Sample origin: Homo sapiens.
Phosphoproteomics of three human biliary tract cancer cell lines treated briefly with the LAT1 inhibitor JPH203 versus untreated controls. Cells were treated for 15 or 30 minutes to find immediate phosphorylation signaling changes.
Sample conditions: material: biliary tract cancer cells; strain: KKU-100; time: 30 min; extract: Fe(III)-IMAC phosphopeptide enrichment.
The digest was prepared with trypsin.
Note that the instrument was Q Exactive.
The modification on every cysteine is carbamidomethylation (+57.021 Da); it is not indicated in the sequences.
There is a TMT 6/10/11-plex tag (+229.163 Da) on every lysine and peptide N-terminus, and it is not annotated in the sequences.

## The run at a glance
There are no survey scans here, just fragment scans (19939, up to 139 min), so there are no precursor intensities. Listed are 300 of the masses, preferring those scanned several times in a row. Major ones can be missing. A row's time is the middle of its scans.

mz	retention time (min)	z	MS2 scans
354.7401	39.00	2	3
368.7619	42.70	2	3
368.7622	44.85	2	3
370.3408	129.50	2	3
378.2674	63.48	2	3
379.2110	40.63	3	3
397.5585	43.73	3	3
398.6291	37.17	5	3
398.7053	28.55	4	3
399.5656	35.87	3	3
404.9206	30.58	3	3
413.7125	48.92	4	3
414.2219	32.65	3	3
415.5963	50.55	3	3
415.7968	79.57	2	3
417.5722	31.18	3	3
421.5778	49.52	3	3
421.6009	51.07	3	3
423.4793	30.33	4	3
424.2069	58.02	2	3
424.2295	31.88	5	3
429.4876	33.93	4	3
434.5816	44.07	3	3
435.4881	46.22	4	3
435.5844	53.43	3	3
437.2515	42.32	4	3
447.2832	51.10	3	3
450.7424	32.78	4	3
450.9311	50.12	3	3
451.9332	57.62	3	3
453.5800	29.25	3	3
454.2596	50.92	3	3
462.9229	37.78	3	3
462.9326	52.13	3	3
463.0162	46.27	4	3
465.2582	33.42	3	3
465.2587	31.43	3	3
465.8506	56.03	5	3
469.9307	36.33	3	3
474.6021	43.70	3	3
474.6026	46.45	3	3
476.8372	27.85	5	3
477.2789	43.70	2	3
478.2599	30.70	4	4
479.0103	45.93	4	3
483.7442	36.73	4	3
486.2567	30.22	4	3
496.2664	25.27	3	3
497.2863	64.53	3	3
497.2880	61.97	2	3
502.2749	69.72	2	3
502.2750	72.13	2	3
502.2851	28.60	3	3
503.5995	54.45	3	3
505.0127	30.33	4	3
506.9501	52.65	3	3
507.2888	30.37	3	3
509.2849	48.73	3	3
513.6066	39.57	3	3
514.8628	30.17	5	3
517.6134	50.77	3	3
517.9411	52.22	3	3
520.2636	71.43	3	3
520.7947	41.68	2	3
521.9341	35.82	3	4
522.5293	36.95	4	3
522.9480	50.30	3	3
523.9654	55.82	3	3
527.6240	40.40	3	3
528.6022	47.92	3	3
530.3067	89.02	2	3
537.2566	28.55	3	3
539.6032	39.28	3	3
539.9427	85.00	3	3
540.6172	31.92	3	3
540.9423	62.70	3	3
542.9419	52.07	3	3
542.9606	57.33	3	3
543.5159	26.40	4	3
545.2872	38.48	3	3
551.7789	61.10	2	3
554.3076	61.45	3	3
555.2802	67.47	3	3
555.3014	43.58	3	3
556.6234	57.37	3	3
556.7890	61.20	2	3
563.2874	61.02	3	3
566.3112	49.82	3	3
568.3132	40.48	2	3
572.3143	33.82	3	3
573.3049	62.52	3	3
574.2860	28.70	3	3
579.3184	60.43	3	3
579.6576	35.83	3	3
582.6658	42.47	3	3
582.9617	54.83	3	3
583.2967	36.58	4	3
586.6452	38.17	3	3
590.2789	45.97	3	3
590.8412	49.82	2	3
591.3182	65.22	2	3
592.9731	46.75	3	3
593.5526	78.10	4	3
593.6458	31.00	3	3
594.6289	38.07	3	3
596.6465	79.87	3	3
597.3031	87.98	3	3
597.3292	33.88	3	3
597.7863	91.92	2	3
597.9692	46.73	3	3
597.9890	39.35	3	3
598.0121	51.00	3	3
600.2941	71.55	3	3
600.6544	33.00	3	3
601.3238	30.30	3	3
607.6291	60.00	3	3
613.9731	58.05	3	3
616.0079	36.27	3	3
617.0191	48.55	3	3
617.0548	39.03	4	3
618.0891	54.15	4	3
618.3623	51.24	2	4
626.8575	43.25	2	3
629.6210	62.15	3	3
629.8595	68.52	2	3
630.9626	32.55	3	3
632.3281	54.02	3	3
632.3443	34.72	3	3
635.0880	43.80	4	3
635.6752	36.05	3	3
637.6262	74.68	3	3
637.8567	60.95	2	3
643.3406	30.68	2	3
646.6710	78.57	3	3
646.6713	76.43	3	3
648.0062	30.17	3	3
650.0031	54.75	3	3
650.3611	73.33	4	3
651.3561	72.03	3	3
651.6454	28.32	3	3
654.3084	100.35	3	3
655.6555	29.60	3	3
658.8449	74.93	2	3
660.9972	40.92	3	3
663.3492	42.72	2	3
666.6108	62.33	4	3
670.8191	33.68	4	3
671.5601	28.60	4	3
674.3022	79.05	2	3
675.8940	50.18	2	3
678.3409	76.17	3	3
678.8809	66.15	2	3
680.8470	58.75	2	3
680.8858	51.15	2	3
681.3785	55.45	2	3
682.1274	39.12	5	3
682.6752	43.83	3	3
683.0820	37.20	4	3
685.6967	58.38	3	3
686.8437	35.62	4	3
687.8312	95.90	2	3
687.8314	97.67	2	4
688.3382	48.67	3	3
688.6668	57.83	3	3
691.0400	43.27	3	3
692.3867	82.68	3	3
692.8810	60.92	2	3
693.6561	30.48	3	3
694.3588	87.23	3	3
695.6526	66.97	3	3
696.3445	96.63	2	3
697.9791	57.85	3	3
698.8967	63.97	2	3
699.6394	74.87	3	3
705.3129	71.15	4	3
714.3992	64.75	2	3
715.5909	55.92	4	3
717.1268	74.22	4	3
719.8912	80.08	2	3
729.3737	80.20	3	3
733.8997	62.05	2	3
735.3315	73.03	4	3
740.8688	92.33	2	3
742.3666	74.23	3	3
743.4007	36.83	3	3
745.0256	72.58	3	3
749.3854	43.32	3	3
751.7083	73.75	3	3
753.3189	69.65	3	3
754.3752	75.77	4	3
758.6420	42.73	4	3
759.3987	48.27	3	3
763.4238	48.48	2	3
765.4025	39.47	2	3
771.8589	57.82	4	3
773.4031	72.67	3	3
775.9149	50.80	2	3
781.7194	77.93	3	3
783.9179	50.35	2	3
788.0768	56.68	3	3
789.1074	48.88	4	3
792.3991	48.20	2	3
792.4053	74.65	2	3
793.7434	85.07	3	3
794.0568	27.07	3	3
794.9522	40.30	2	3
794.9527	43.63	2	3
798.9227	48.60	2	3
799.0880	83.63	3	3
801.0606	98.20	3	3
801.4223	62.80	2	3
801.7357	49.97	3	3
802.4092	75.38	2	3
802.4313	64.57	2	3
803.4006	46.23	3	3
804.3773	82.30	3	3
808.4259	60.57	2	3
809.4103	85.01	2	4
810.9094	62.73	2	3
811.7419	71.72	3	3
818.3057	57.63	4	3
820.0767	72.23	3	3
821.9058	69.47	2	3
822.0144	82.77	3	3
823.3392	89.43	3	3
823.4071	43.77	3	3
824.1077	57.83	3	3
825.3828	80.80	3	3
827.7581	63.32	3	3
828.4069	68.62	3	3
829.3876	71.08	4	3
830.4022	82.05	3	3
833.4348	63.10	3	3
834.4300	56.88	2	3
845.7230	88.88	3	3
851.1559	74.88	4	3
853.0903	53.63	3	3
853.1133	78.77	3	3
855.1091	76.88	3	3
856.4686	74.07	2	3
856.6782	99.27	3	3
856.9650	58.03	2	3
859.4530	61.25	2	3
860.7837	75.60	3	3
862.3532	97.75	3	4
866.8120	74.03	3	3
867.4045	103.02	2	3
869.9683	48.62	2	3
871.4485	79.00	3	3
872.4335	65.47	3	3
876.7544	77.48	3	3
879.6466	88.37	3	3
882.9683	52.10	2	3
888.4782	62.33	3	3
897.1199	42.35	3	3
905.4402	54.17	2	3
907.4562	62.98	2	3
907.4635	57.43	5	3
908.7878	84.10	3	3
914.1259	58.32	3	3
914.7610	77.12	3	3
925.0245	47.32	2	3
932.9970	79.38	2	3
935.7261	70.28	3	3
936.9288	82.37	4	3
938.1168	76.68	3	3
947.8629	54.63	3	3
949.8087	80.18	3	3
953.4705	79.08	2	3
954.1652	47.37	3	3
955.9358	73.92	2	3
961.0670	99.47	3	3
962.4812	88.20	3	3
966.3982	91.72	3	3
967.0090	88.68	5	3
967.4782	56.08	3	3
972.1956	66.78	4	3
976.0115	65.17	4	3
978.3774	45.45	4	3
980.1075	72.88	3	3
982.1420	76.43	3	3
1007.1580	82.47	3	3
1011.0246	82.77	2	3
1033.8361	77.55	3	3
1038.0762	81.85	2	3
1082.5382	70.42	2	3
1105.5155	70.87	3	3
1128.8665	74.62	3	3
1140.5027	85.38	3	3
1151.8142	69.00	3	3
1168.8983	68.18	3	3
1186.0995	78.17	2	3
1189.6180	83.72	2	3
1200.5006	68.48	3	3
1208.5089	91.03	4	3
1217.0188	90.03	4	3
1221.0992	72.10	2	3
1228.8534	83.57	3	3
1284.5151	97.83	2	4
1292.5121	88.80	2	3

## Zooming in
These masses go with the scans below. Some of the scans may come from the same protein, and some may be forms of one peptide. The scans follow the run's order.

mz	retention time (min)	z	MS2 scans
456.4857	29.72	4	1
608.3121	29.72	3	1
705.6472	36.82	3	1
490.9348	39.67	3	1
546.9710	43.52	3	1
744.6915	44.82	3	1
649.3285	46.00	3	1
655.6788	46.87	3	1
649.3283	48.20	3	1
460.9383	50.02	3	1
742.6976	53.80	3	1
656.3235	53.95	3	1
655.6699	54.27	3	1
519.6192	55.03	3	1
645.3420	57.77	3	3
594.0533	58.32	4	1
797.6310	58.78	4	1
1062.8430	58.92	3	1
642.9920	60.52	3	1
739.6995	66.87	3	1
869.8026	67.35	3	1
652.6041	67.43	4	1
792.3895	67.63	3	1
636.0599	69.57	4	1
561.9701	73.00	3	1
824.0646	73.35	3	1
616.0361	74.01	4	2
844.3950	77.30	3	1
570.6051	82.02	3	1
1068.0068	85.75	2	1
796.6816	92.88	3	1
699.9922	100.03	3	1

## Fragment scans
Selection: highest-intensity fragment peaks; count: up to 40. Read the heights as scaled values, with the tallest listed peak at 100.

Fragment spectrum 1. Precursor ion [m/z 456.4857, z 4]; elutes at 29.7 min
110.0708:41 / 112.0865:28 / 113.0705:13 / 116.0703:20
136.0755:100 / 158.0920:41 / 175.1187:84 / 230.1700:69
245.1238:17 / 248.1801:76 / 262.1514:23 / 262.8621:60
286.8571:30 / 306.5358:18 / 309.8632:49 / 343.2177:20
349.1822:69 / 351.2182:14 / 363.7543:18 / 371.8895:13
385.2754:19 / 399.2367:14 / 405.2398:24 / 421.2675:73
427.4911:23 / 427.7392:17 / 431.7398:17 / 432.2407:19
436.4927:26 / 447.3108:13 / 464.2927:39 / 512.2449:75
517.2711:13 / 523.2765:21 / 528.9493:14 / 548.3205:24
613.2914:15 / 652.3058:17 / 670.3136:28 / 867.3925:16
Assignment: KRDS(+79.97)QGTYSSR
Confidence in the match: 0.99
Lower-ranked matches: n/a
Protein: 182 kDa tankyrase-1-binding protein (TNKS1BP1, Q9C0C2)
Peaks accounted for:
112.0865	immonium R-NH3
136.0755	immonium Y
158.0920	y1-NH3
175.1187	y1
230.1700	whole tag
245.1238	y2-NH3
262.1514	y2
286.8571	b3+++
349.1822	y3
363.7543	b2-NH3++
421.2675	b3-NH3++
464.2927	b4-H3PO4++
512.2449	y4
613.2914	y5
652.3058	y6-H2O
670.3136	y6
867.3925	y8-H3PO4

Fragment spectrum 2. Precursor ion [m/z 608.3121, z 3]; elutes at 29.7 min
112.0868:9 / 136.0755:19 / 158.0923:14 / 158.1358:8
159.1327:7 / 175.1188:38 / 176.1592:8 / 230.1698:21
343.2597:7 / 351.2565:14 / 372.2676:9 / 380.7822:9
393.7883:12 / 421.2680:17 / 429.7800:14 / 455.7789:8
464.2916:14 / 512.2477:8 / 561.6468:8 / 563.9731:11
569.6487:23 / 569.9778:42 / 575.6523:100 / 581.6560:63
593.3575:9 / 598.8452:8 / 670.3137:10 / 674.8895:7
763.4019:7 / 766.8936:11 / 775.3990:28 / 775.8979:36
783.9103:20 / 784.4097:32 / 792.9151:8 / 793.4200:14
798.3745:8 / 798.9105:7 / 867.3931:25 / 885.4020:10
The same neutral mass as scan 1, in a different charge state and at about the same time. Recurring here: that scan's y1, y4 and y6.
Assignment: KRDS(+79.97)QGTYSSR
Confidence in the match: 0.99
Lower-ranked matches: n/a
Protein: 182 kDa tankyrase-1-binding protein (TNKS1BP1, Q9C0C2)
Peaks accounted for:
112.0868	immonium R-NH3
136.0755	immonium Y
158.0923	y1-NH3
175.1188	y1
230.1698	whole tag
372.2676	b2++
421.2680	b3-NH3++
429.7800	b3++
464.2916	b4-H3PO4++
512.2477	y4
575.6523	precursor-H3PO4+++
670.3137	y6
798.3745	y7
867.3931	y8-H3PO4

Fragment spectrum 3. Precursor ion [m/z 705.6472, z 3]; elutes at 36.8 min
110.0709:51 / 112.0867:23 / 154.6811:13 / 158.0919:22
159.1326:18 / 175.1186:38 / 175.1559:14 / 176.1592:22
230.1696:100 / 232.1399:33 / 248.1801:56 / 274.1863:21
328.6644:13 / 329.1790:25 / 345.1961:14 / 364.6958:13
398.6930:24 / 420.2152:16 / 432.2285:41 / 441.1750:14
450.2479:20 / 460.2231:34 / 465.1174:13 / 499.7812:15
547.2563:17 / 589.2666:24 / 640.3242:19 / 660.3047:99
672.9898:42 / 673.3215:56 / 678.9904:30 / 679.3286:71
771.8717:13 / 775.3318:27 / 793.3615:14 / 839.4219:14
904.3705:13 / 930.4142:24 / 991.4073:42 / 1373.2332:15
Assignment: SDS(+79.97)RAQAVSEDAGGNEGR
Confidence in the match: 0.98
Lower-ranked matches: n/a
Protein: Eukaryotic translation initiation factor 3 subunit B (EIF3B, P55884)
Peaks accounted for:
112.0867	immonium R-NH3
158.0919	y1-NH3
175.1186	y1
230.1696	whole tag
232.1399	y2
329.1790	b4-H3PO4++
364.6958	b5-H3PO4++
432.2285	b2
589.2666	y6
660.3047	y7
672.9898	precursor-H3PO4+++
673.3215	precursor-H3PO4+++ 13C
679.3286	b11-H3PO4++
771.8717	b14-H3PO4++
775.3318	y8
793.3615	y16-H3PO4++
904.3705	y9
991.4073	y10

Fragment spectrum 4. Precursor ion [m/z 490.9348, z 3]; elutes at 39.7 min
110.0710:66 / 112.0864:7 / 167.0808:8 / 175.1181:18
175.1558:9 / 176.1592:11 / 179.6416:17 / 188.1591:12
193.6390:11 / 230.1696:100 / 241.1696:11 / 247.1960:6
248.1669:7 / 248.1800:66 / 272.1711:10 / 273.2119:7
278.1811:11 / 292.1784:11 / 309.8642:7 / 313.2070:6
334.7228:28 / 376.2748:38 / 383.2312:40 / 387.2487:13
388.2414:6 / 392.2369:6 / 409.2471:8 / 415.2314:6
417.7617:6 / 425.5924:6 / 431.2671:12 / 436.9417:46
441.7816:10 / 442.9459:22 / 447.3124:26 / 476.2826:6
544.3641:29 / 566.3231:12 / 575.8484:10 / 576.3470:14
Assignment: RM(+15.99)NLS(+79.97)PAK
Confidence in the match: 0.90
Lower-ranked matches: n/a
Protein: Serine protease FAM111B (FAM111B, Q6SJ93)
Peaks accounted for:
112.0864	immonium R-NH3
193.6390	b1++
230.1696	whole tag
376.2748	y1
415.2314	b5-H3PO4++
447.3124	y2
544.3641	y3

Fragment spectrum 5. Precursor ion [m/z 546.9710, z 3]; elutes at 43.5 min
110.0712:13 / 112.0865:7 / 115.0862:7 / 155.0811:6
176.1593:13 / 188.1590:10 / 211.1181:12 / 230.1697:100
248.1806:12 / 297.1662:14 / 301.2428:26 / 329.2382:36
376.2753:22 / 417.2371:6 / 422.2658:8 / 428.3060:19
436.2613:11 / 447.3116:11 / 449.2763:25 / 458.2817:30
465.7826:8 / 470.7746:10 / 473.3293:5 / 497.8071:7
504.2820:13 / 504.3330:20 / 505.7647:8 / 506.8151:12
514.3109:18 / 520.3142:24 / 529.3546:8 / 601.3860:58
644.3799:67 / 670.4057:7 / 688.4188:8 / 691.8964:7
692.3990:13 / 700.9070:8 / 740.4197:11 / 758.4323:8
Assignment: VVT(+79.97)N(+0.98)ARSPGAK
Confidence in the match: 0.65
Lower-ranked matches: VVTNARS(+79.97)PGAK via the M+1 peak (0.20)
Protein: SAFB-like transcription modulator (SLTM, Q9NWH9)
Peaks accounted for (first sequence):
112.0865	immonium R-NH3
155.0811	internal PG
230.1697	whole tag
301.2428	a1
329.2382	b1
376.2753	y1
428.3060	b2
447.3116	y2
449.2763	y7-H2O++
458.2817	y7++
470.7746	b7-H3PO4++
504.3330	y3
514.3109	precursor-H3PO4+++
601.3860	y4
670.4057	y5-H2O
688.4188	y5

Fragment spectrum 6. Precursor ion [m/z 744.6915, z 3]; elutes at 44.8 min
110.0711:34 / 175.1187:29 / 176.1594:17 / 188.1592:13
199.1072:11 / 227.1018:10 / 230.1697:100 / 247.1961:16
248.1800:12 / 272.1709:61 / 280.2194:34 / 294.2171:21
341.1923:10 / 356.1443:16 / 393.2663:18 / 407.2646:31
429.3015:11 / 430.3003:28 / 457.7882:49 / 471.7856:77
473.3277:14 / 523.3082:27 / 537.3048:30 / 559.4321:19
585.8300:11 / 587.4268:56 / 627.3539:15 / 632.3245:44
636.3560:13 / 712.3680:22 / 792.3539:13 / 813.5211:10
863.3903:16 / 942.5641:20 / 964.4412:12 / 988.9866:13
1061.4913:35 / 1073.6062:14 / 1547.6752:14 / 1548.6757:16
Assignment: KPEEMPTACPGHS(+79.97)PR
Confidence in the match: 0.90
Lower-ranked matches: n/a
Protein: SWI/SNF-related matrix-associated actin-dependent regulator of chromatin subfamily A-like protein 1 (SMARCAL1, Q9NZC9)
Peaks accounted for:
110.0711	immonium H
175.1187	y1
199.1072	internal PT
227.1018	internal PE
230.1697	whole tag
272.1709	y2
294.2171	b1++
341.1923	y3-H3PO4
356.1443	internal PEE
407.2646	b3++
471.7856	b4++
537.3048	b5++
559.4321	a1
585.8300	b6++
587.4268	b1
627.3539	b7-H2O++
632.3245	y6-H3PO4
636.3560	b7++
792.3539	y7-H3PO4
813.5211	b3
863.3903	y8-H3PO4
942.5641	b4
964.4412	y9-H3PO4
1061.4913	y10-H3PO4
1073.6062	b5
1547.6752	y14-H3PO4
1548.6757	y14-H3PO4 13C

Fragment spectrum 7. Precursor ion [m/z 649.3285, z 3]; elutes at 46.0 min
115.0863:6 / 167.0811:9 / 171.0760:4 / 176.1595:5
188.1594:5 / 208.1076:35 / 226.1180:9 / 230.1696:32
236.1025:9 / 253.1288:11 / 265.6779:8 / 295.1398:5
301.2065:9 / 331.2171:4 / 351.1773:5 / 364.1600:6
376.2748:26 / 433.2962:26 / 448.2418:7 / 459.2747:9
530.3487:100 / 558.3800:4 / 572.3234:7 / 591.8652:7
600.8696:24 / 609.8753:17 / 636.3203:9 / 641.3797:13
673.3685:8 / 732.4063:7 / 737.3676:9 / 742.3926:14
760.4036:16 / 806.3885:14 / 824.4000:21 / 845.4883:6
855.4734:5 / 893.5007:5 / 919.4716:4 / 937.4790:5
Assignment: AM(+15.99)STTSISS(+79.97)PQPGK
Confidence in the match: 0.80
Lower-ranked matches: AM(+15.99)STTSIS(+79.97)SPQPGK (0.20)
Positional isomers that this scan does not fully resolve.
Protein: Drebrin-like protein (DBNL, Q9UJU6)
Peaks accounted for (first sequence):
226.1180	internal PQ
230.1696	whole tag
265.6779	y3++
301.2065	b1
376.2748	y1
433.2962	y2
448.2418	b2
530.3487	y3
572.3234	b4-CH4SO
636.3203	b4
641.3797	y4-NH3
673.3685	b5-CH4SO
737.3676	b5
760.4036	b6-CH4SO
806.3885	b6-H2O
824.4000	b6
919.4716	b7-H2O
937.4790	b7

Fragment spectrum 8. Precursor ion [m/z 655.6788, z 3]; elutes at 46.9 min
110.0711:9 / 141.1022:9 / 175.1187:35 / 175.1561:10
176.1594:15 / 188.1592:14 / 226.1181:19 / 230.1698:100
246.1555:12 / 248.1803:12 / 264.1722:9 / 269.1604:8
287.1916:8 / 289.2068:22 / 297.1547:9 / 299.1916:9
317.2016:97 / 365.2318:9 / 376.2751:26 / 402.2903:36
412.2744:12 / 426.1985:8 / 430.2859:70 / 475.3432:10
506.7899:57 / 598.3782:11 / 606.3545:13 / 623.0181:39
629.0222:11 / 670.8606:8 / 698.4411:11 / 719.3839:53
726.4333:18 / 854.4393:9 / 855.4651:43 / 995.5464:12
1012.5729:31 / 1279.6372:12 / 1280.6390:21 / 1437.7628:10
Assignment: SIPAGAEPGEKGS(+79.97)AR
Confidence in the match: 0.99
Lower-ranked matches: n/a
Protein: Jupiter microtubule associated homolog 2 (JPT2, Q9H910)
Peaks accounted for:
175.1187	y1
226.1181	internal PAG
230.1698	whole tag
246.1555	y2
289.2068	a1
297.1547	internal PAGA
317.2016	b1
365.2318	y5-H3PO4++
402.2903	a2
412.2744	b2-H2O
426.1985	internal PAGAE
430.2859	b2
506.7899	y8-H3PO4++
598.3782	b4
623.0181	precursor-H3PO4+++
670.8606	y12-H3PO4++
698.4411	a6
719.3839	y13-H3PO4++
726.4333	b6
1012.5729	y8-H3PO4
1437.7628	y13-H3PO4

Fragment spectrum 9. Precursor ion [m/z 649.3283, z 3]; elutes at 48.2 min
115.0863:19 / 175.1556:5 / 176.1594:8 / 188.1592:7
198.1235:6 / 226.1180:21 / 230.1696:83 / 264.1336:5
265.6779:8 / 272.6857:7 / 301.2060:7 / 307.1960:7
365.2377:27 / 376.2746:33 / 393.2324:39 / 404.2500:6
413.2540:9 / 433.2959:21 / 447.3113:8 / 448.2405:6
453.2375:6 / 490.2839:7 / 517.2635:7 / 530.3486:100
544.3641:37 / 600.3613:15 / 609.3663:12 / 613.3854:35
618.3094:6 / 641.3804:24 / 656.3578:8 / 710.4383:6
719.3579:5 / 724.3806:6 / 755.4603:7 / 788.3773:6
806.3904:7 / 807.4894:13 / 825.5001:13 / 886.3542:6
Assignment: AM(+15.99)S(+79.97)TTSISSPQPGK
Confidence in the match: 0.65
Lower-ranked matches: AM(+15.99)ST(+79.97)TSISSPQPGK (0.20); AM(+15.99)STT(+79.97)SISSPQPGK (0.05)
Positional isomers that this scan does not fully resolve.
Protein: Drebrin-like protein (DBNL, Q9UJU6)
Peaks accounted for (first sequence):
230.1696	whole tag
265.6779	y3++
301.2060	b1
376.2746	y1
433.2959	y2
448.2405	b2
517.2635	b3-H3PO4
530.3486	y3
618.3094	b4-H3PO4
641.3804	y4-NH3
719.3579	b5-H3PO4
755.4603	y5
806.3904	b6-H3PO4
886.3542	b6-H2O

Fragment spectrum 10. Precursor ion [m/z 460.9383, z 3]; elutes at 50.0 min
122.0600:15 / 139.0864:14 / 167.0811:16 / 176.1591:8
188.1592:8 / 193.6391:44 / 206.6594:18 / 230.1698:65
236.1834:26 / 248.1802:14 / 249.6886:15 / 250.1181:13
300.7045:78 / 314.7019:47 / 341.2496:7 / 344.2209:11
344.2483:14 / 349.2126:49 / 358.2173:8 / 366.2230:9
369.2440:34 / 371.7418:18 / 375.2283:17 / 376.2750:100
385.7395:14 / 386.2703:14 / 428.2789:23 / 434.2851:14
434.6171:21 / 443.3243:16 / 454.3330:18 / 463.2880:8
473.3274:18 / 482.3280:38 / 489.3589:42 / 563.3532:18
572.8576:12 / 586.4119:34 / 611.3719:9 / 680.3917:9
Assignment: RIES(+79.97)PLK
Confidence in the match: 0.75
Lower-ranked matches: n/a
Protein: mRNA export factor RAE1 (RAE1, P78406), if the peptide is right
Peaks accounted for:
193.6391	b1++
230.1698	whole tag
314.7019	b3++
349.2126	b4-H3PO4++
376.2750	y1
386.2703	b1
428.2789	precursor-H3PO4+++
482.3280	b2-NH3
489.3589	y2
586.4119	y3
611.3719	b3-NH3

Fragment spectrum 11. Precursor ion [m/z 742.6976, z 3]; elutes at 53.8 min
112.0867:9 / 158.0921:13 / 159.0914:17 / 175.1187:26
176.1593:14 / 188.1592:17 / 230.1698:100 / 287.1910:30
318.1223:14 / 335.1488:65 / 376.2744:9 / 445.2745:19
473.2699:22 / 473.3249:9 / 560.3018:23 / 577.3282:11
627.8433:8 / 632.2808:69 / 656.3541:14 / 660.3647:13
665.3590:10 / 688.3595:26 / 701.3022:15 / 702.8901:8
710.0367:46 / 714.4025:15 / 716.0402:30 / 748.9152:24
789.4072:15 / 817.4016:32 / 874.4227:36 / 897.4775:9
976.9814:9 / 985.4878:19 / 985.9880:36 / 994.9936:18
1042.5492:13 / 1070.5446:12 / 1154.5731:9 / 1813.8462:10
Assignment: GWSQEGPVKS(+79.97)PAECR
Confidence in the match: 0.99
Lower-ranked matches: n/a
Protein: 182 kDa tankyrase-1-binding protein (TNKS1BP1, Q9C0C2)
Peaks accounted for:
112.0867	immonium R-NH3
158.0921	y1-NH3
159.0914	immonium W
175.1187	y1
230.1698	whole tag
287.1910	b1
318.1223	y2-NH3
335.1488	y2
445.2745	a2
473.2699	b2
560.3018	b3
627.8433	y9-H3PO4++
632.2808	y5
656.3541	y10-H3PO4++
660.3647	a4
688.3595	b4
701.3022	y6-H3PO4
710.0367	precursor-H3PO4+++
714.4025	b9++
748.9152	b10-H3PO4++
789.4072	a5
817.4016	b5
874.4227	b6
897.4775	b13-H3PO4++
1042.5492	a8
1070.5446	b8

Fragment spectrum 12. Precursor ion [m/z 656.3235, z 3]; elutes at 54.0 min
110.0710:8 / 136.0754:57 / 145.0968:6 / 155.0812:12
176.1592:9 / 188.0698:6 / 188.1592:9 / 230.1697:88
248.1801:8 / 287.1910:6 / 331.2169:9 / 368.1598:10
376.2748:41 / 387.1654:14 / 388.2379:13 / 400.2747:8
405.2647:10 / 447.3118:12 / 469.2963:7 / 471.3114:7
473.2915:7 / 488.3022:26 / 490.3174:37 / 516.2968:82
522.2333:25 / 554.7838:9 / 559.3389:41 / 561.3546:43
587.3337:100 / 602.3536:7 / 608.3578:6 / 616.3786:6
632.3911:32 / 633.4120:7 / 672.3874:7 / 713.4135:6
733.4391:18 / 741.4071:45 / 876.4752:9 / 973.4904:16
Assignment: TGQAPGYS(+79.97)YTAANK
Confidence in the match: 0.80
Lower-ranked matches: TGQAPGYSY(+79.97)TAANK (0.10)
Positional isomers that this scan does not fully resolve.
Protein: Cytochrome c (CYCS, P99999)
Peaks accounted for (first sequence):
136.0754	immonium Y
155.0812	internal PG
230.1697	whole tag
331.2169	b1
376.2748	y1
388.2379	b2
473.2915	y2-NH3
488.3022	a3
490.3174	y2
516.2968	b3
559.3389	a4
561.3546	y3
587.3337	b4
632.3911	y4
713.4135	a6
733.4391	y5
741.4071	b6
973.4904	b8-H3PO4

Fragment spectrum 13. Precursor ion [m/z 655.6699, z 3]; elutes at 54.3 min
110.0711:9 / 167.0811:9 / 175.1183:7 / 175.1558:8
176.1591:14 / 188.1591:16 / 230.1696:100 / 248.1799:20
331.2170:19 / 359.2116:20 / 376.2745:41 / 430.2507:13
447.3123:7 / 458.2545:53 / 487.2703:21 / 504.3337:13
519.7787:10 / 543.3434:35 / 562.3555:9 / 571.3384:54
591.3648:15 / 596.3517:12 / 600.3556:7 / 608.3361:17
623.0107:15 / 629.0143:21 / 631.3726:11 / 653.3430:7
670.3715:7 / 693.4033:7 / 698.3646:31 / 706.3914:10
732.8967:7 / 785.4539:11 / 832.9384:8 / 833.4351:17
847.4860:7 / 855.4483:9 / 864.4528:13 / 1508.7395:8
Assignment: EAGPNPSRPTS(+79.97)WK
Confidence in the match: 0.60
Lower-ranked matches: EAGPNPS(+79.97)RPTSWK (0.25); EAGPNPSRPT(+79.97)SWK (0.10)
Positional isomers that this scan does not fully resolve.
Protein: SAFB-like transcription modulator (SLTM, Q9NWH9)
Peaks accounted for (first sequence):
230.1696	whole tag
331.2170	a1
359.2116	b1
376.2745	y1
430.2507	b2
487.2703	b3
519.7787	b8++
562.3555	y2
623.0107	precursor-H3PO4+++
631.3726	y3-H3PO4
653.3430	b11-H3PO4++
670.3715	a5
698.3646	b5

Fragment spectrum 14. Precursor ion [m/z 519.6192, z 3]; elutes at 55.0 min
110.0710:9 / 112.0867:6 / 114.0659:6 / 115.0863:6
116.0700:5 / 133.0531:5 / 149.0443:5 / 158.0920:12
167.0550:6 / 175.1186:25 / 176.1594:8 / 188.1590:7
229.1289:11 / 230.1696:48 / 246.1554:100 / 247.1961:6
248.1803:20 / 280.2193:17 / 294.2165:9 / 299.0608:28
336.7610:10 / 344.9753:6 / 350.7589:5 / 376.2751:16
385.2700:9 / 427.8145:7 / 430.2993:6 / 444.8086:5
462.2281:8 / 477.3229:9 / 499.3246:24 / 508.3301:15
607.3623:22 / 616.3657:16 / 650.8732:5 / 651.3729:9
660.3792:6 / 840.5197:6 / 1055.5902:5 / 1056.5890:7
Assignment: KLS(+79.97)LDTDAR
Confidence in the match: 0.99
Lower-ranked matches: n/a
Protein: SAFB-like transcription modulator (SLTM, Q9NWH9)
Peaks accounted for:
112.0867	immonium R-NH3
158.0920	y1-NH3
175.1186	y1
229.1289	y2-NH3
230.1696	whole tag
246.1554	y2
294.2165	b1++
350.7589	b2++
385.2700	b3-H3PO4++
462.2281	y4
499.3246	b5-H3PO4++
607.3623	b7-H3PO4++

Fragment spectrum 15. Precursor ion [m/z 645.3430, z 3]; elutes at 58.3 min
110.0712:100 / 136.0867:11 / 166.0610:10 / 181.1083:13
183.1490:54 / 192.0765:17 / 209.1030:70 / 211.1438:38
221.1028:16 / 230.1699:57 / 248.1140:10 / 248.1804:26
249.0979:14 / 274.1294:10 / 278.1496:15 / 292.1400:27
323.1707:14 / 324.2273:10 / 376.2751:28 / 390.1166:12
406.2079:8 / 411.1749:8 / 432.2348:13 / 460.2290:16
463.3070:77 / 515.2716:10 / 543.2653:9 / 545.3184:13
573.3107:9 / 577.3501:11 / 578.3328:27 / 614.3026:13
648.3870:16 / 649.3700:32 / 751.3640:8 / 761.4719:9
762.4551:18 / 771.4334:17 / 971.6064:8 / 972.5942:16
Assignment: no peptide assigned

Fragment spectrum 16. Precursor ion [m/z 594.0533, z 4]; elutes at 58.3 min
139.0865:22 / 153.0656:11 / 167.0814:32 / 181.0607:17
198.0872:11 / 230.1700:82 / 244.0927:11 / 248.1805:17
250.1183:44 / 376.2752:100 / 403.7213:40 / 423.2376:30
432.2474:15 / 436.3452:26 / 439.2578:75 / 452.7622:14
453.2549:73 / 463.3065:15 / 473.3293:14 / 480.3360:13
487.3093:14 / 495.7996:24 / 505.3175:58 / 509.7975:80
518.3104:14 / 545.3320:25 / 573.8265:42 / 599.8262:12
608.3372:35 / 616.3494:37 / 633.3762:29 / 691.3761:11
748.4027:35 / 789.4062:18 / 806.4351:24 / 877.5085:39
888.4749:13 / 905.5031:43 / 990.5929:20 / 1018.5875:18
Assignment: RFSEGVLQS(+79.97)PSQDQEK
Confidence in the match: 0.98
Lower-ranked matches: n/a
Protein: 182 kDa tankyrase-1-binding protein (TNKS1BP1, Q9C0C2)
Peaks accounted for:
230.1700	whole tag
244.0927	internal QD
376.2752	y1
403.7213	b5++
453.2549	b6++
487.3093	y2-H2O
505.3175	y2
509.7975	b7++
573.8265	b8++
608.3372	b9-H3PO4++
616.3494	y3-NH3
633.3762	y3
748.4027	y4
789.4062	b5-NH3
806.4351	b5
877.5085	a6
888.4749	b6-NH3
905.5031	b6
990.5929	a7
1018.5875	b7

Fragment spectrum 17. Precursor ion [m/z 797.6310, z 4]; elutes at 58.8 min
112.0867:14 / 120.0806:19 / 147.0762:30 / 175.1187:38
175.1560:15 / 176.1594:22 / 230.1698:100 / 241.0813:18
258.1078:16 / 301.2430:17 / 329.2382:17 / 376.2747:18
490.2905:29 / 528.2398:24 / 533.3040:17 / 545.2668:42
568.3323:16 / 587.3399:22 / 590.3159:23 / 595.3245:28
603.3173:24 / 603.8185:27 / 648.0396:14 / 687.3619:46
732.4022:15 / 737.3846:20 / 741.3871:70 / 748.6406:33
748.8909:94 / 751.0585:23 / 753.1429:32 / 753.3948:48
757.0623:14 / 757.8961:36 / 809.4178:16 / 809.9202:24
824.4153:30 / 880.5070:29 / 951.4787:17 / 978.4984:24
Assignment: VCTFSPQRVS(+79.97)PTTSPRPAS(+79.97)PVPGSER via the M+1 peak
Confidence in the match: 0.85
Lower-ranked matches: n/a
Protein: GAS2-like protein 1 (GAS2L1, Q99501)
Peaks accounted for:
112.0867	immonium R-NH3
120.0806	immonium F
175.1187	y1
230.1698	whole tag
301.2430	a1
329.2382	b1
528.2398	y5-NH3
545.2668	y5
590.3159	b3
603.3173	b8++
603.8185	b8++ 13C
687.3619	b10-H3PO4++
737.3846	b4
741.3871	y7
809.4178	y16-H3PO4++
809.9202	y16-H3PO4++ 13C
824.4153	b5
978.4984	y10-H3PO4

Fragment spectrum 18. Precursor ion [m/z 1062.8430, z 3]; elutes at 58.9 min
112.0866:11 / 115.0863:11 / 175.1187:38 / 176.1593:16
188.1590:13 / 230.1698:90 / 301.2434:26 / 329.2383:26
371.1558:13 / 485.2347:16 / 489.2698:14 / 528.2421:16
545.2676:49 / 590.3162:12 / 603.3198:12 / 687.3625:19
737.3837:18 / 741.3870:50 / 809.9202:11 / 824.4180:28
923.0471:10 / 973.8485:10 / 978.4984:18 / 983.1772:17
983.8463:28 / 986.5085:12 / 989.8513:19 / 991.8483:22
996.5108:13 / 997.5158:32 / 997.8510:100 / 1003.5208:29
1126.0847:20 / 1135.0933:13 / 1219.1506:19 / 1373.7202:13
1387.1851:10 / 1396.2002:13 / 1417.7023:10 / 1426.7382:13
Assignment: VCTFSPQRVS(+79.97)PTTS(+79.97)PRPASPVPGSER
Confidence in the match: 0.35
Lower-ranked matches: VCTFSPQRVS(+79.97)PTTSPRPAS(+79.97)PVPGSER (0.35); VCTFSPQRVS(+79.97)PTT(+79.97)SPRPASPVPGSER (0.05); VCTFSPQRVS(+79.97)PT(+79.97)TSPRPASPVPGSER (0.05)
Positional isomers that this scan does not fully resolve.
Protein: GAS2-like protein 1 (GAS2L1, Q99501)
Peaks accounted for (first sequence):
112.0866	immonium R-NH3
175.1187	y1
230.1698	whole tag
301.2434	a1
329.2383	b1
371.1558	internal PGSE
489.2698	b2
528.2421	y5-NH3
545.2676	y5
590.3162	b3
603.3198	b8++
687.3625	b10-H3PO4++
737.3837	b4
741.3870	y7
824.4180	b5
978.4984	y10-H2O
996.5108	y10
1373.7202	b10-H3PO4

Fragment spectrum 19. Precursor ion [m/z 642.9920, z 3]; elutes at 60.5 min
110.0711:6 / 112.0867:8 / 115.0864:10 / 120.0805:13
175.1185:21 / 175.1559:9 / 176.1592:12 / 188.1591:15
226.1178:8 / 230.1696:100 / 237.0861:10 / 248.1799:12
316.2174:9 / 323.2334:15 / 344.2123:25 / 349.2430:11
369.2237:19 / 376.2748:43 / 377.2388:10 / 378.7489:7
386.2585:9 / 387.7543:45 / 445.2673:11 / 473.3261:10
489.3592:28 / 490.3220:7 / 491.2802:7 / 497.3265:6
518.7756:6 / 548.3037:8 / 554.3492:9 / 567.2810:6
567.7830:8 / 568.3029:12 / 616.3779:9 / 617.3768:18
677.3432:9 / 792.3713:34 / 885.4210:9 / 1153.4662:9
Assignment: NFGEDMDDERLK
Confidence in the match: 0.99
Lower-ranked matches: n/a
Protein: Polyadenylate-binding protein 1 (PABPC1, P11940) (or a close relative)
Peaks accounted for:
112.0867	immonium R-NH3
120.0805	immonium F
230.1696	whole tag
316.2174	a1
323.2334	y3++
344.2123	b1
376.2748	y1
378.7489	y4-H2O++
387.7543	y4++
445.2673	y5++
489.3592	y2
491.2802	b2
548.3037	b3
568.3029	y7++
677.3432	b4
792.3713	b5
1153.4662	b8

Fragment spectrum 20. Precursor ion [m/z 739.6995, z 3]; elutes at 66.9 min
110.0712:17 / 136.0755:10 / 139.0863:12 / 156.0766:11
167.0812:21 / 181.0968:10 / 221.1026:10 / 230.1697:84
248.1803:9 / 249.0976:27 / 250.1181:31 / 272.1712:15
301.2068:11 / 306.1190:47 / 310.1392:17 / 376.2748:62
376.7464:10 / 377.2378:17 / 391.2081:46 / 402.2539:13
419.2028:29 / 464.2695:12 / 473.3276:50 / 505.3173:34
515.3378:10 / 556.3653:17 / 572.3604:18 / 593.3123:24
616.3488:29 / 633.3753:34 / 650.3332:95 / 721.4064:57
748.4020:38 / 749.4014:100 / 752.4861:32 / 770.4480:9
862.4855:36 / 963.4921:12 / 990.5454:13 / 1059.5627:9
Compared with scan 16, this peptide measures about 156.11 Da lighter. The peaks in common include scan 16's y1, y2, y3 and y4. Moved by the same mass: scan 16's b5 to 650.3332 (b4 here), b6 to 749.4014 (b5 here), b7 to 862.4855 (b6 here).
Assignment: FSEGVLQS(+79.97)PSQDQEK
Confidence in the match: 0.95
Lower-ranked matches: n/a
Protein: 182 kDa tankyrase-1-binding protein (TNKS1BP1, Q9C0C2)
Peaks accounted for:
230.1697	whole tag
376.2748	y1
377.2378	b1
464.2695	b2
505.3173	y2
593.3123	b3
616.3488	y3-NH3
633.3753	y3
650.3332	b4
721.4064	a5
748.4020	y4
749.4014	b5
862.4855	b6
963.4921	y6
990.5454	b7
1059.5627	b8-H3PO4

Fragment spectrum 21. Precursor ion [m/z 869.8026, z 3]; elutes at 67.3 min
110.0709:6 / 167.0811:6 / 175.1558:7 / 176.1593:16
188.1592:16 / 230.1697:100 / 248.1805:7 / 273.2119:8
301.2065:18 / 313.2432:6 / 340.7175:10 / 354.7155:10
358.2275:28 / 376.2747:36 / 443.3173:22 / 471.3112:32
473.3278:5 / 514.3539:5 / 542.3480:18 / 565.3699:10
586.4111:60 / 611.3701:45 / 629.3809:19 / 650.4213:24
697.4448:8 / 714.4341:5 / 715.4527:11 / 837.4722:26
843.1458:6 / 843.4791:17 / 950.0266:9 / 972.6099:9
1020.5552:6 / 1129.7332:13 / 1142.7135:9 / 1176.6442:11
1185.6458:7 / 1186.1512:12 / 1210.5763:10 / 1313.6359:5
Assignment: AGLAS(+79.97)PEEEDAVGKEPLK
Confidence in the match: 0.99
Lower-ranked matches: n/a
Protein: Protein timeless homolog (TIMELESS, Q9UNS1)
Peaks accounted for:
230.1697	whole tag
273.2119	a1
301.2065	b1
358.2275	b2
376.2747	y1
443.3173	a3
471.3112	b3
514.3539	a4
542.3480	b4
565.3699	y6++
586.4111	y3
611.3701	b5-H3PO4
650.4213	y8++
697.4448	y4-H2O
715.4527	y4
837.4722	b7-H3PO4
950.0266	y13++
1129.7332	y6
1210.5763	b10-H3PO4

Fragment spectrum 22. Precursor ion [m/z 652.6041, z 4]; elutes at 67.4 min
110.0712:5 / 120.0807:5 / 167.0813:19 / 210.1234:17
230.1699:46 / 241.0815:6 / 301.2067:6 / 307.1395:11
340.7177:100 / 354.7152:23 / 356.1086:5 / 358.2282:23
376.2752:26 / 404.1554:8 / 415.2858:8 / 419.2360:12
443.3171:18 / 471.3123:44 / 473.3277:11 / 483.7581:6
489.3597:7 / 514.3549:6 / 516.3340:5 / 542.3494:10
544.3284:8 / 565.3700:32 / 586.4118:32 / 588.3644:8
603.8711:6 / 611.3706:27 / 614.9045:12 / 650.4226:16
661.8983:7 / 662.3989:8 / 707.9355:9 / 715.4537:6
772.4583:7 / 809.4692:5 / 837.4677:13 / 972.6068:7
Same neutral mass as scan 21, at another charge and at about the same time. Recurring here: that scan's b2, b3, b4, y1, y3, y4, y6++ and y8++.
Assignment: AGLAS(+79.97)PEEEDAVGKEPLK
Confidence in the match: 0.99
Lower-ranked matches: n/a
Protein: Protein timeless homolog (TIMELESS, Q9UNS1)
Peaks accounted for:
230.1699	whole tag
301.2067	b1
358.2282	b2
376.2752	y1
415.2858	internal GK
443.3171	a3
471.3123	b3
489.3597	y2
514.3549	a4
542.3494	b4
544.3284	internal GKE
565.3700	y6++
586.4118	y3
611.3706	b5-H3PO4
614.9045	y7++
650.4226	y8++
707.9355	y9++
715.4537	y4
772.4583	y10++
837.4677	b7-H3PO4

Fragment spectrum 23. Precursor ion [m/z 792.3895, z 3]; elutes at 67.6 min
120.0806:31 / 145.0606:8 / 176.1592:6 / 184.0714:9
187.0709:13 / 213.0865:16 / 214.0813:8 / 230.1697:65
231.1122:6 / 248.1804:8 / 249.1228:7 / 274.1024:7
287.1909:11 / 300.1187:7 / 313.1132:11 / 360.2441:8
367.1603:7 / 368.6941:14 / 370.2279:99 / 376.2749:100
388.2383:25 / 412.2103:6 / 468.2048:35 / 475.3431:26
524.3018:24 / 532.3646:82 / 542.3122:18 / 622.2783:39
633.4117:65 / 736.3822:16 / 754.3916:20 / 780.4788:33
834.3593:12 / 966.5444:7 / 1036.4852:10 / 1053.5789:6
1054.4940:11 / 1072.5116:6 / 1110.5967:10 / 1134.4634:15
Assignment: GT(+79.97)PGPDSSGSLGSGEFTGVK
Confidence in the match: 0.99
Lower-ranked matches: n/a
Protein: Epidermal growth factor receptor substrate 15-like 1 (EPS15L1, Q9UBC2)
Peaks accounted for:
120.0806	immonium F
145.0606	internal SG
187.0709	internal GE
213.0865	internal PD
230.1697	whole tag
231.1122	internal FT-H2O
249.1228	internal FT
274.1024	internal SGE
287.1909	b1
300.1187	internal PDS
367.1603	internal PGPD
370.2279	b2-H3PO4
376.2749	y1
468.2048	b2
475.3431	y2
524.3018	b4-H3PO4
532.3646	y3
622.2783	b4
633.4117	y4
736.3822	b6-H3PO4
780.4788	y5
834.3593	b6
966.5444	y7
1053.5789	y8
1054.4940	b10-H3PO4
1110.5967	y9
1134.4634	b10-H2O

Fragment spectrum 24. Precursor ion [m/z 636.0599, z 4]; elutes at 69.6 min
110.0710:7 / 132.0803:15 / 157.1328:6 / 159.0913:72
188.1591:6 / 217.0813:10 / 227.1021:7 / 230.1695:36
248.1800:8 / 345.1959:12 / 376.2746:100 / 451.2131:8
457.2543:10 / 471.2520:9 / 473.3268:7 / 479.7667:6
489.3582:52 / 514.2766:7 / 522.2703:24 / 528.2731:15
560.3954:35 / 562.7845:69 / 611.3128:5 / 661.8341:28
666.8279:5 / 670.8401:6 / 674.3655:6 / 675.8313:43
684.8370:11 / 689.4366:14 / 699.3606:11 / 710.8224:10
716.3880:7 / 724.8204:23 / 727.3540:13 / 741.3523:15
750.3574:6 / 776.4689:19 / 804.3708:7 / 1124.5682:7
Assignment: DNTRPGANS(+79.97)PEMWSEAIK
Confidence in the match: 0.99
Lower-ranked matches: n/a
Protein: ATP-dependent RNA helicase DDX1 (DDX1, Q92499)
Peaks accounted for:
159.0913	immonium W
217.0813	internal SE
227.1021	internal PE
230.1695	whole tag
345.1959	b1
376.2746	y1
471.2520	b7++
489.3582	y2
528.2731	b8++
560.3954	y3
562.7845	b9-H3PO4++
611.3128	b10-H3PO4++
675.8313	b11-H3PO4++
689.4366	y4
699.3606	b4-NH3
716.3880	b4
724.8204	b11++
741.3523	b12-H3PO4++
776.4689	y5
1124.5682	b9-H3PO4

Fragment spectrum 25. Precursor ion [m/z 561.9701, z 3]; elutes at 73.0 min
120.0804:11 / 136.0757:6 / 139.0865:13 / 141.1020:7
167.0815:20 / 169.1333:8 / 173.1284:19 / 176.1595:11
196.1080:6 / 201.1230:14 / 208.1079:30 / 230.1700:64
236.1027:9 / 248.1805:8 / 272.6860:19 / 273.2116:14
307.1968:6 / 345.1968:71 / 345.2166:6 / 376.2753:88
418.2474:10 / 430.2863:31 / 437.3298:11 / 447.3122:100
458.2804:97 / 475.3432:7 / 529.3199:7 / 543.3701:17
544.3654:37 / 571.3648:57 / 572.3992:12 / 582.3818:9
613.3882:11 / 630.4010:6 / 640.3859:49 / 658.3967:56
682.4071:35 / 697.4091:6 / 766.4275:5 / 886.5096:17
Assignment: DLISLDSS(+79.97)PAK
Confidence in the match: 0.95
Lower-ranked matches: n/a
Protein: Transcription factor SOX-13 (SOX13, Q9UN79)
Peaks accounted for:
173.1284	internal IS-CO
201.1230	internal IS
230.1700	whole tag
272.6860	y3++
307.1968	y4-H3PO4++
345.1968	b1
376.2753	y1
430.2863	a2
447.3122	y2
458.2804	b2
543.3701	a3
544.3654	y3
571.3648	b3
613.3882	y4-H3PO4
630.4010	a4
640.3859	b4-H2O
658.3967	b4
886.5096	b6

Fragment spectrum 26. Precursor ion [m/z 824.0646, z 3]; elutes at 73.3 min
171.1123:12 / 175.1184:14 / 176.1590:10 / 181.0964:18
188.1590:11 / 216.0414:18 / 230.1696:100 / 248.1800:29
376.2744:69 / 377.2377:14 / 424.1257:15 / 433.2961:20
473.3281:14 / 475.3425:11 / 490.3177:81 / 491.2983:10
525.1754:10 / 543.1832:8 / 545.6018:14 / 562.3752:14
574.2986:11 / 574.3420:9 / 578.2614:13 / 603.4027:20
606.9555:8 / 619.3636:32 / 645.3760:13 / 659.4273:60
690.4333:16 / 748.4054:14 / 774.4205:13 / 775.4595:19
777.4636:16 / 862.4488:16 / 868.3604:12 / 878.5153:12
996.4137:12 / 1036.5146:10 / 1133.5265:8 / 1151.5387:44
Assignment: FLEENSSDPT(+79.97)YTSSLGGK
Confidence in the match: 0.55
Lower-ranked matches: FLEENSSDPTY(+79.97)TSSLGGK (0.40)
Positional isomers that this scan does not fully resolve.
Protein: Ephrin type-B receptor 4 (EPHB4, P54760)
Peaks accounted for (first sequence):
171.1123	internal LG
230.1696	whole tag
376.2744	y1
377.2377	b1
433.2961	y2
490.3177	b2
543.1832	internal PT(+79.97)YT
603.4027	y4
619.3636	b3
690.4333	y5
748.4054	b4
777.4636	y6
862.4488	b5
878.5153	y7
1036.5146	b7
1133.5265	b8-H2O
1151.5387	b8

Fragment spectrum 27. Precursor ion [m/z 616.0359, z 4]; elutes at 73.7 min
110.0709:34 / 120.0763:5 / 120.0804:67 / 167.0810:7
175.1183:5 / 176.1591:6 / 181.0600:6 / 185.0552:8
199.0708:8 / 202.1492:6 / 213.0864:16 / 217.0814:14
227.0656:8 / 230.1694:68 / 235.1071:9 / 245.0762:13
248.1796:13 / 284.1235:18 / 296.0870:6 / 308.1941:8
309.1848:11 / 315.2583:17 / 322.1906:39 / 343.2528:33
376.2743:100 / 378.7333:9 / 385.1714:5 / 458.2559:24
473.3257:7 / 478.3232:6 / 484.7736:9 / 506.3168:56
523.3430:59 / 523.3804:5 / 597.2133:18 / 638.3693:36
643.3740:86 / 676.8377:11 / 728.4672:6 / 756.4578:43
Assignment: IYHLPDAES(+79.97)DEDEDFK
Confidence in the match: 0.99
Lower-ranked matches: n/a
Protein: Septin-2 (SEPTIN2, Q15019)
Peaks accounted for:
110.0709	immonium H
120.0804	immonium F
213.0864	internal PD
217.0814	internal DE-CO
227.0656	internal DE-H2O
230.1694	whole tag
245.0762	internal DE
284.1235	internal PDA
315.2583	a1
322.1906	b3++
343.2528	b1
376.2743	y1
378.7333	b4++
478.3232	a2
484.7736	b6++
506.3168	b2
523.3430	y2
638.3693	y3
643.3740	b3
676.8377	b10-H3PO4++
728.4672	a4
756.4578	b4

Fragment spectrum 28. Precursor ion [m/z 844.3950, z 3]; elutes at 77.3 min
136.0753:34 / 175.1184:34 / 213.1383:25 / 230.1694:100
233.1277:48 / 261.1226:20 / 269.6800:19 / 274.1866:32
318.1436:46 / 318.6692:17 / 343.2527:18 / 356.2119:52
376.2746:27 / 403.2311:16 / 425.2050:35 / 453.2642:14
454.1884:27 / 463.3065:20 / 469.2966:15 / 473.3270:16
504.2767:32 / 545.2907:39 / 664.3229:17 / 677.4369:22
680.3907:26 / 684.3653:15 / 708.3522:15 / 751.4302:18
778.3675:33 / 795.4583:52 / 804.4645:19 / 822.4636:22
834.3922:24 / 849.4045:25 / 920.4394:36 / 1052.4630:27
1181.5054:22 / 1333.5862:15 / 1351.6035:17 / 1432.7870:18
Assignment: GS(+79.97)PLNAAPYGIESMSQDTEVR
Confidence in the match: 0.99
Lower-ranked matches: n/a
Protein: Tyrosine-protein phosphatase non-receptor type 1 (PTPN1, P18031)
Peaks accounted for:
136.0753	immonium Y
175.1184	y1
230.1694	whole tag
233.1277	internal PY-CO
261.1226	internal PY
274.1866	y2
318.1436	internal PYG
356.2119	b2-H3PO4
403.2311	y3
453.2642	b3-H3PO4
454.1884	b2
504.2767	y4
664.3229	b4
680.3907	b5-H3PO4
751.4302	b6-H3PO4
778.3675	b5
822.4636	b7-H3PO4
834.3922	y7
849.4045	b6
920.4394	b7
1052.4630	y9
1181.5054	y10
1351.6035	y12

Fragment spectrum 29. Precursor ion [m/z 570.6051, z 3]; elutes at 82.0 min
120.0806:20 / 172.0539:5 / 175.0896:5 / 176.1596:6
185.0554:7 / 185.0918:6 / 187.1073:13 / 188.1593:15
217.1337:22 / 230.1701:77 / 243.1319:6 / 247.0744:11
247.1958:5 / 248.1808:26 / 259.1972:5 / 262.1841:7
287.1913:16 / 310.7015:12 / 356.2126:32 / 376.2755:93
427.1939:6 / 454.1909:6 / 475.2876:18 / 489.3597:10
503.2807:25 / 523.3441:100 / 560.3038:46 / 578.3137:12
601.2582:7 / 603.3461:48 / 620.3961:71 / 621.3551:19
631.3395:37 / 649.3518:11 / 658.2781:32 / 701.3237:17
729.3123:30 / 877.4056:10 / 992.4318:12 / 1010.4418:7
Assignment: GS(+79.97)FGAMDDPFK
Confidence in the match: 0.99
Lower-ranked matches: n/a
Protein: Epidermal growth factor receptor substrate 15-like 1 (EPS15L1, Q9UBC2)
Peaks accounted for:
120.0806	immonium F
230.1701	whole tag
247.0744	internal MD
259.1972	a1
287.1913	b1
310.7015	y3++
356.2126	b2-H3PO4
376.2755	y1
454.1909	b2
503.2807	b3-H3PO4
523.3441	y2
560.3038	b4-H3PO4
601.2582	b3
620.3961	y3
631.3395	b5-H3PO4
658.2781	b4
701.3237	a5
729.3123	b5
877.4056	b7-H3PO4
992.4318	b8-H3PO4

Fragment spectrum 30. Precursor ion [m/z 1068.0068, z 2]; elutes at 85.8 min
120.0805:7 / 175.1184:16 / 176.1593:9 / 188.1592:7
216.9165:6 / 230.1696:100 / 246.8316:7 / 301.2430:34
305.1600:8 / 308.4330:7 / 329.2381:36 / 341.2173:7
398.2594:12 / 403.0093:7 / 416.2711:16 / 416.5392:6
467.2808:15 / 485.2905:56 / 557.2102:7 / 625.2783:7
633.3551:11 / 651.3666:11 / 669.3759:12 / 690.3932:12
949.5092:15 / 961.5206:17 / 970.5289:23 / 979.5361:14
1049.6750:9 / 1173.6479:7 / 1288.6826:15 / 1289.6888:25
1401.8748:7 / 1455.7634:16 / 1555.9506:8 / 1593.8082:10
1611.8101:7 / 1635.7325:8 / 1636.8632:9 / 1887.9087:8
Assignment: VSS(+79.97)PS(+79.97)PELGTTPASIFR
Confidence in the match: 0.85
Lower-ranked matches: n/a
Protein: GAS2-like protein 1 (GAS2L1, Q99501)
Peaks accounted for:
120.0805	immonium F
175.1184	y1
230.1696	whole tag
301.2430	a1
305.1600	y2-NH3
329.2381	b1
398.2594	b2-H2O
416.2711	b2
485.2905	b3-H3PO4
690.3932	y6
949.5092	y9
1288.6826	y12

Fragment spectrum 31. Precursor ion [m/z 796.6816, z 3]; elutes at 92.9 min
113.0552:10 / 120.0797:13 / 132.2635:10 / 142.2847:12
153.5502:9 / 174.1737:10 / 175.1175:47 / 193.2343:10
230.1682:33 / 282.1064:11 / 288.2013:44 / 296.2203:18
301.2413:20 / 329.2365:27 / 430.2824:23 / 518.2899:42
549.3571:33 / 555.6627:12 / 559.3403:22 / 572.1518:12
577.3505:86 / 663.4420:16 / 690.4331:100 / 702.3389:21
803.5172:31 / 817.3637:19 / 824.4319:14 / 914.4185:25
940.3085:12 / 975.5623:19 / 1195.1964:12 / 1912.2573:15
Assignment: VTFLIGDSM(+15.99)S(+79.97)PDS(+79.97)DTELR
Confidence in the match: 0.75
Lower-ranked matches: VTFLIGDS(+79.97)M(+15.99)SPDS(+79.97)DTELR (0.20)
Positional isomers that this scan does not fully resolve.
Protein: Folliculin-interacting protein 1 (FNIP1, Q8TF40)
Peaks accounted for (first sequence):
120.0797	immonium F
175.1175	y1
230.1682	whole tag
288.2013	y2
301.2413	a1
329.2365	b1
430.2824	b2
518.2899	y4
549.3571	a3
559.3403	b3-H2O
577.3505	b3
690.4331	b4
702.3389	y6-H3PO4
803.5172	b5
817.3637	y7-H3PO4
914.4185	y8-H3PO4
975.5623	b7

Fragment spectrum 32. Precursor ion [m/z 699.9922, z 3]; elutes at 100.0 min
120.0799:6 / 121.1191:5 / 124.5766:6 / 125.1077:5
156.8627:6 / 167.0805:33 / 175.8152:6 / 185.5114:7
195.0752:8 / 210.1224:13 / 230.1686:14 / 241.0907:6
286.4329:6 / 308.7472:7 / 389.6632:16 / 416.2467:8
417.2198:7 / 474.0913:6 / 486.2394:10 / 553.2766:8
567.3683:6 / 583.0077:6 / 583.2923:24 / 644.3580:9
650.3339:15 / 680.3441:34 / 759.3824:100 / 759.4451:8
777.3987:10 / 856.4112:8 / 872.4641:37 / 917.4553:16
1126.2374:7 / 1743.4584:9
Assignment: WLDDLLAS(+79.97)PPPS(+79.97)GGGAR
Confidence in the match: 0.99
Lower-ranked matches: n/a
Protein: 182 kDa tankyrase-1-binding protein (TNKS1BP1, Q9C0C2)
Peaks accounted for:
230.1686	whole tag
389.6632	y8++
416.2467	b1
417.2198	y5
486.2394	y6-H3PO4
583.2923	y7-H3PO4
644.3580	b3
680.3441	y8-H3PO4
759.3824	b4
777.3987	y9-H3PO4
872.4641	b5

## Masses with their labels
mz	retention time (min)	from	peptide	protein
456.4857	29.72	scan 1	KRDS(+79.97)QGTYSSR	TNKS1BP1
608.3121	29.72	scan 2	KRDS(+79.97)QGTYSSR	TNKS1BP1
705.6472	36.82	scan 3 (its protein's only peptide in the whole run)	SDS(+79.97)RAQAVSEDAGGNEGR	EIF3B (rests on one peptide)
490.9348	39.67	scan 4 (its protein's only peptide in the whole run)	RM(+15.99)NLS(+79.97)PAK	FAM111B (rests on one peptide)
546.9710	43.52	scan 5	VVT(+79.97)N(+0.98)ARSPGAK (modification uncertain)	SLTM
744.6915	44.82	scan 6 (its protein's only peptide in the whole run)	KPEEMPTACPGHS(+79.97)PR	SMARCAL1 (rests on one peptide)
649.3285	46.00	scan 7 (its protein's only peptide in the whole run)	AM(+15.99)STTSISS(+79.97)PQPGK (site uncertain)	DBNL (rests on one peptide)
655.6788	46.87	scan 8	SIPAGAEPGEKGS(+79.97)AR	JPT2
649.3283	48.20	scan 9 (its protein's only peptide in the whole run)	AM(+15.99)S(+79.97)TTSISSPQPGK (site uncertain)	DBNL (rests on one peptide)
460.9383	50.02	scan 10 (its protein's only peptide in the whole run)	RIES(+79.97)PLK (uncertain)	RAE1, if the peptide is right (rests on one peptide)
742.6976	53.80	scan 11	GWSQEGPVKS(+79.97)PAECR	TNKS1BP1
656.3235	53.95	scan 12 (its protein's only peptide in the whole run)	TGQAPGYS(+79.97)YTAANK (site uncertain)	CYCS (rests on one peptide)
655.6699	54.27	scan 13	EAGPNPSRPTS(+79.97)WK (site uncertain)	SLTM
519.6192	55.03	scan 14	KLS(+79.97)LDTDAR	SLTM
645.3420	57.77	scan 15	unknown	-
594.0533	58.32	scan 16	RFSEGVLQS(+79.97)PSQDQEK	TNKS1BP1
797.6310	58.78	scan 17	VCTFSPQRVS(+79.97)PTTSPRPAS(+79.97)PVPGSER via the M+1 peak	GAS2L1
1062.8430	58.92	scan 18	VCTFSPQRVS(+79.97)PTTS(+79.97)PRPASPVPGSER (site uncertain)	GAS2L1
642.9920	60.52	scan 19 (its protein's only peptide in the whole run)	NFGEDMDDERLK	PABPC1 (or a close relative) (rests on one peptide)
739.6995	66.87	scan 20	FSEGVLQS(+79.97)PSQDQEK	TNKS1BP1
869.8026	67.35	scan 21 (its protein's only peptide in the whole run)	AGLAS(+79.97)PEEEDAVGKEPLK	TIMELESS (rests on one peptide)
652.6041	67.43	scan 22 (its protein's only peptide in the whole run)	AGLAS(+79.97)PEEEDAVGKEPLK	TIMELESS (rests on one peptide)
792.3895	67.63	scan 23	GT(+79.97)PGPDSSGSLGSGEFTGVK	EPS15L1
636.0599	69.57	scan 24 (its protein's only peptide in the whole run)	DNTRPGANS(+79.97)PEMWSEAIK	DDX1 (rests on one peptide)
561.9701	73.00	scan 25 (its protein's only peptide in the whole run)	DLISLDSS(+79.97)PAK	SOX13 (rests on one peptide)
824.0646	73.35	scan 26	FLEENSSDPT(+79.97)YTSSLGGK (site uncertain)	EPHB4
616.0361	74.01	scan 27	IYHLPDAES(+79.97)DEDEDFK	SEPTIN2
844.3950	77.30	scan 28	GS(+79.97)PLNAAPYGIESMSQDTEVR	PTPN1
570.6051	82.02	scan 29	GS(+79.97)FGAMDDPFK	EPS15L1
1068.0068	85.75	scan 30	VSS(+79.97)PS(+79.97)PELGTTPASIFR	GAS2L1
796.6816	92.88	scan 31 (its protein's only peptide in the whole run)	VTFLIGDSM(+15.99)S(+79.97)PDS(+79.97)DTELR (site uncertain)	FNIP1 (rests on one peptide)
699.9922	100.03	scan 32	WLDDLLAS(+79.97)PPPS(+79.97)GGGAR	TNKS1BP1

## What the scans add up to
- Scans 1, 2, 11, 16, 20 and 32: 5 peptides of 182 kDa tankyrase-1-binding protein (TNKS1BP1, Q9C0C2). These scans cover residues 219-233, 427-442, 684-700 and 848-858 of its 1729 residues.
- Scans 5, 13 and 14: 3 peptides of SAFB-like transcription modulator (SLTM, Q9NWH9). These scans cover residues 415-425, 746-754 and 872-884 of its 1034 residues.
- Scans 17, 18 and 30: 2 peptides of GAS2-like protein 1 (GAS2L1, Q99501). These scans cover residues 288-313 and 488-504 of its 681 residues.
- Scans 23 and 29: 2 peptides of Epidermal growth factor receptor substrate 15-like 1 (EPS15L1, Q9UBC2). These scans cover residues 365-384 and 592-602 of its 864 residues.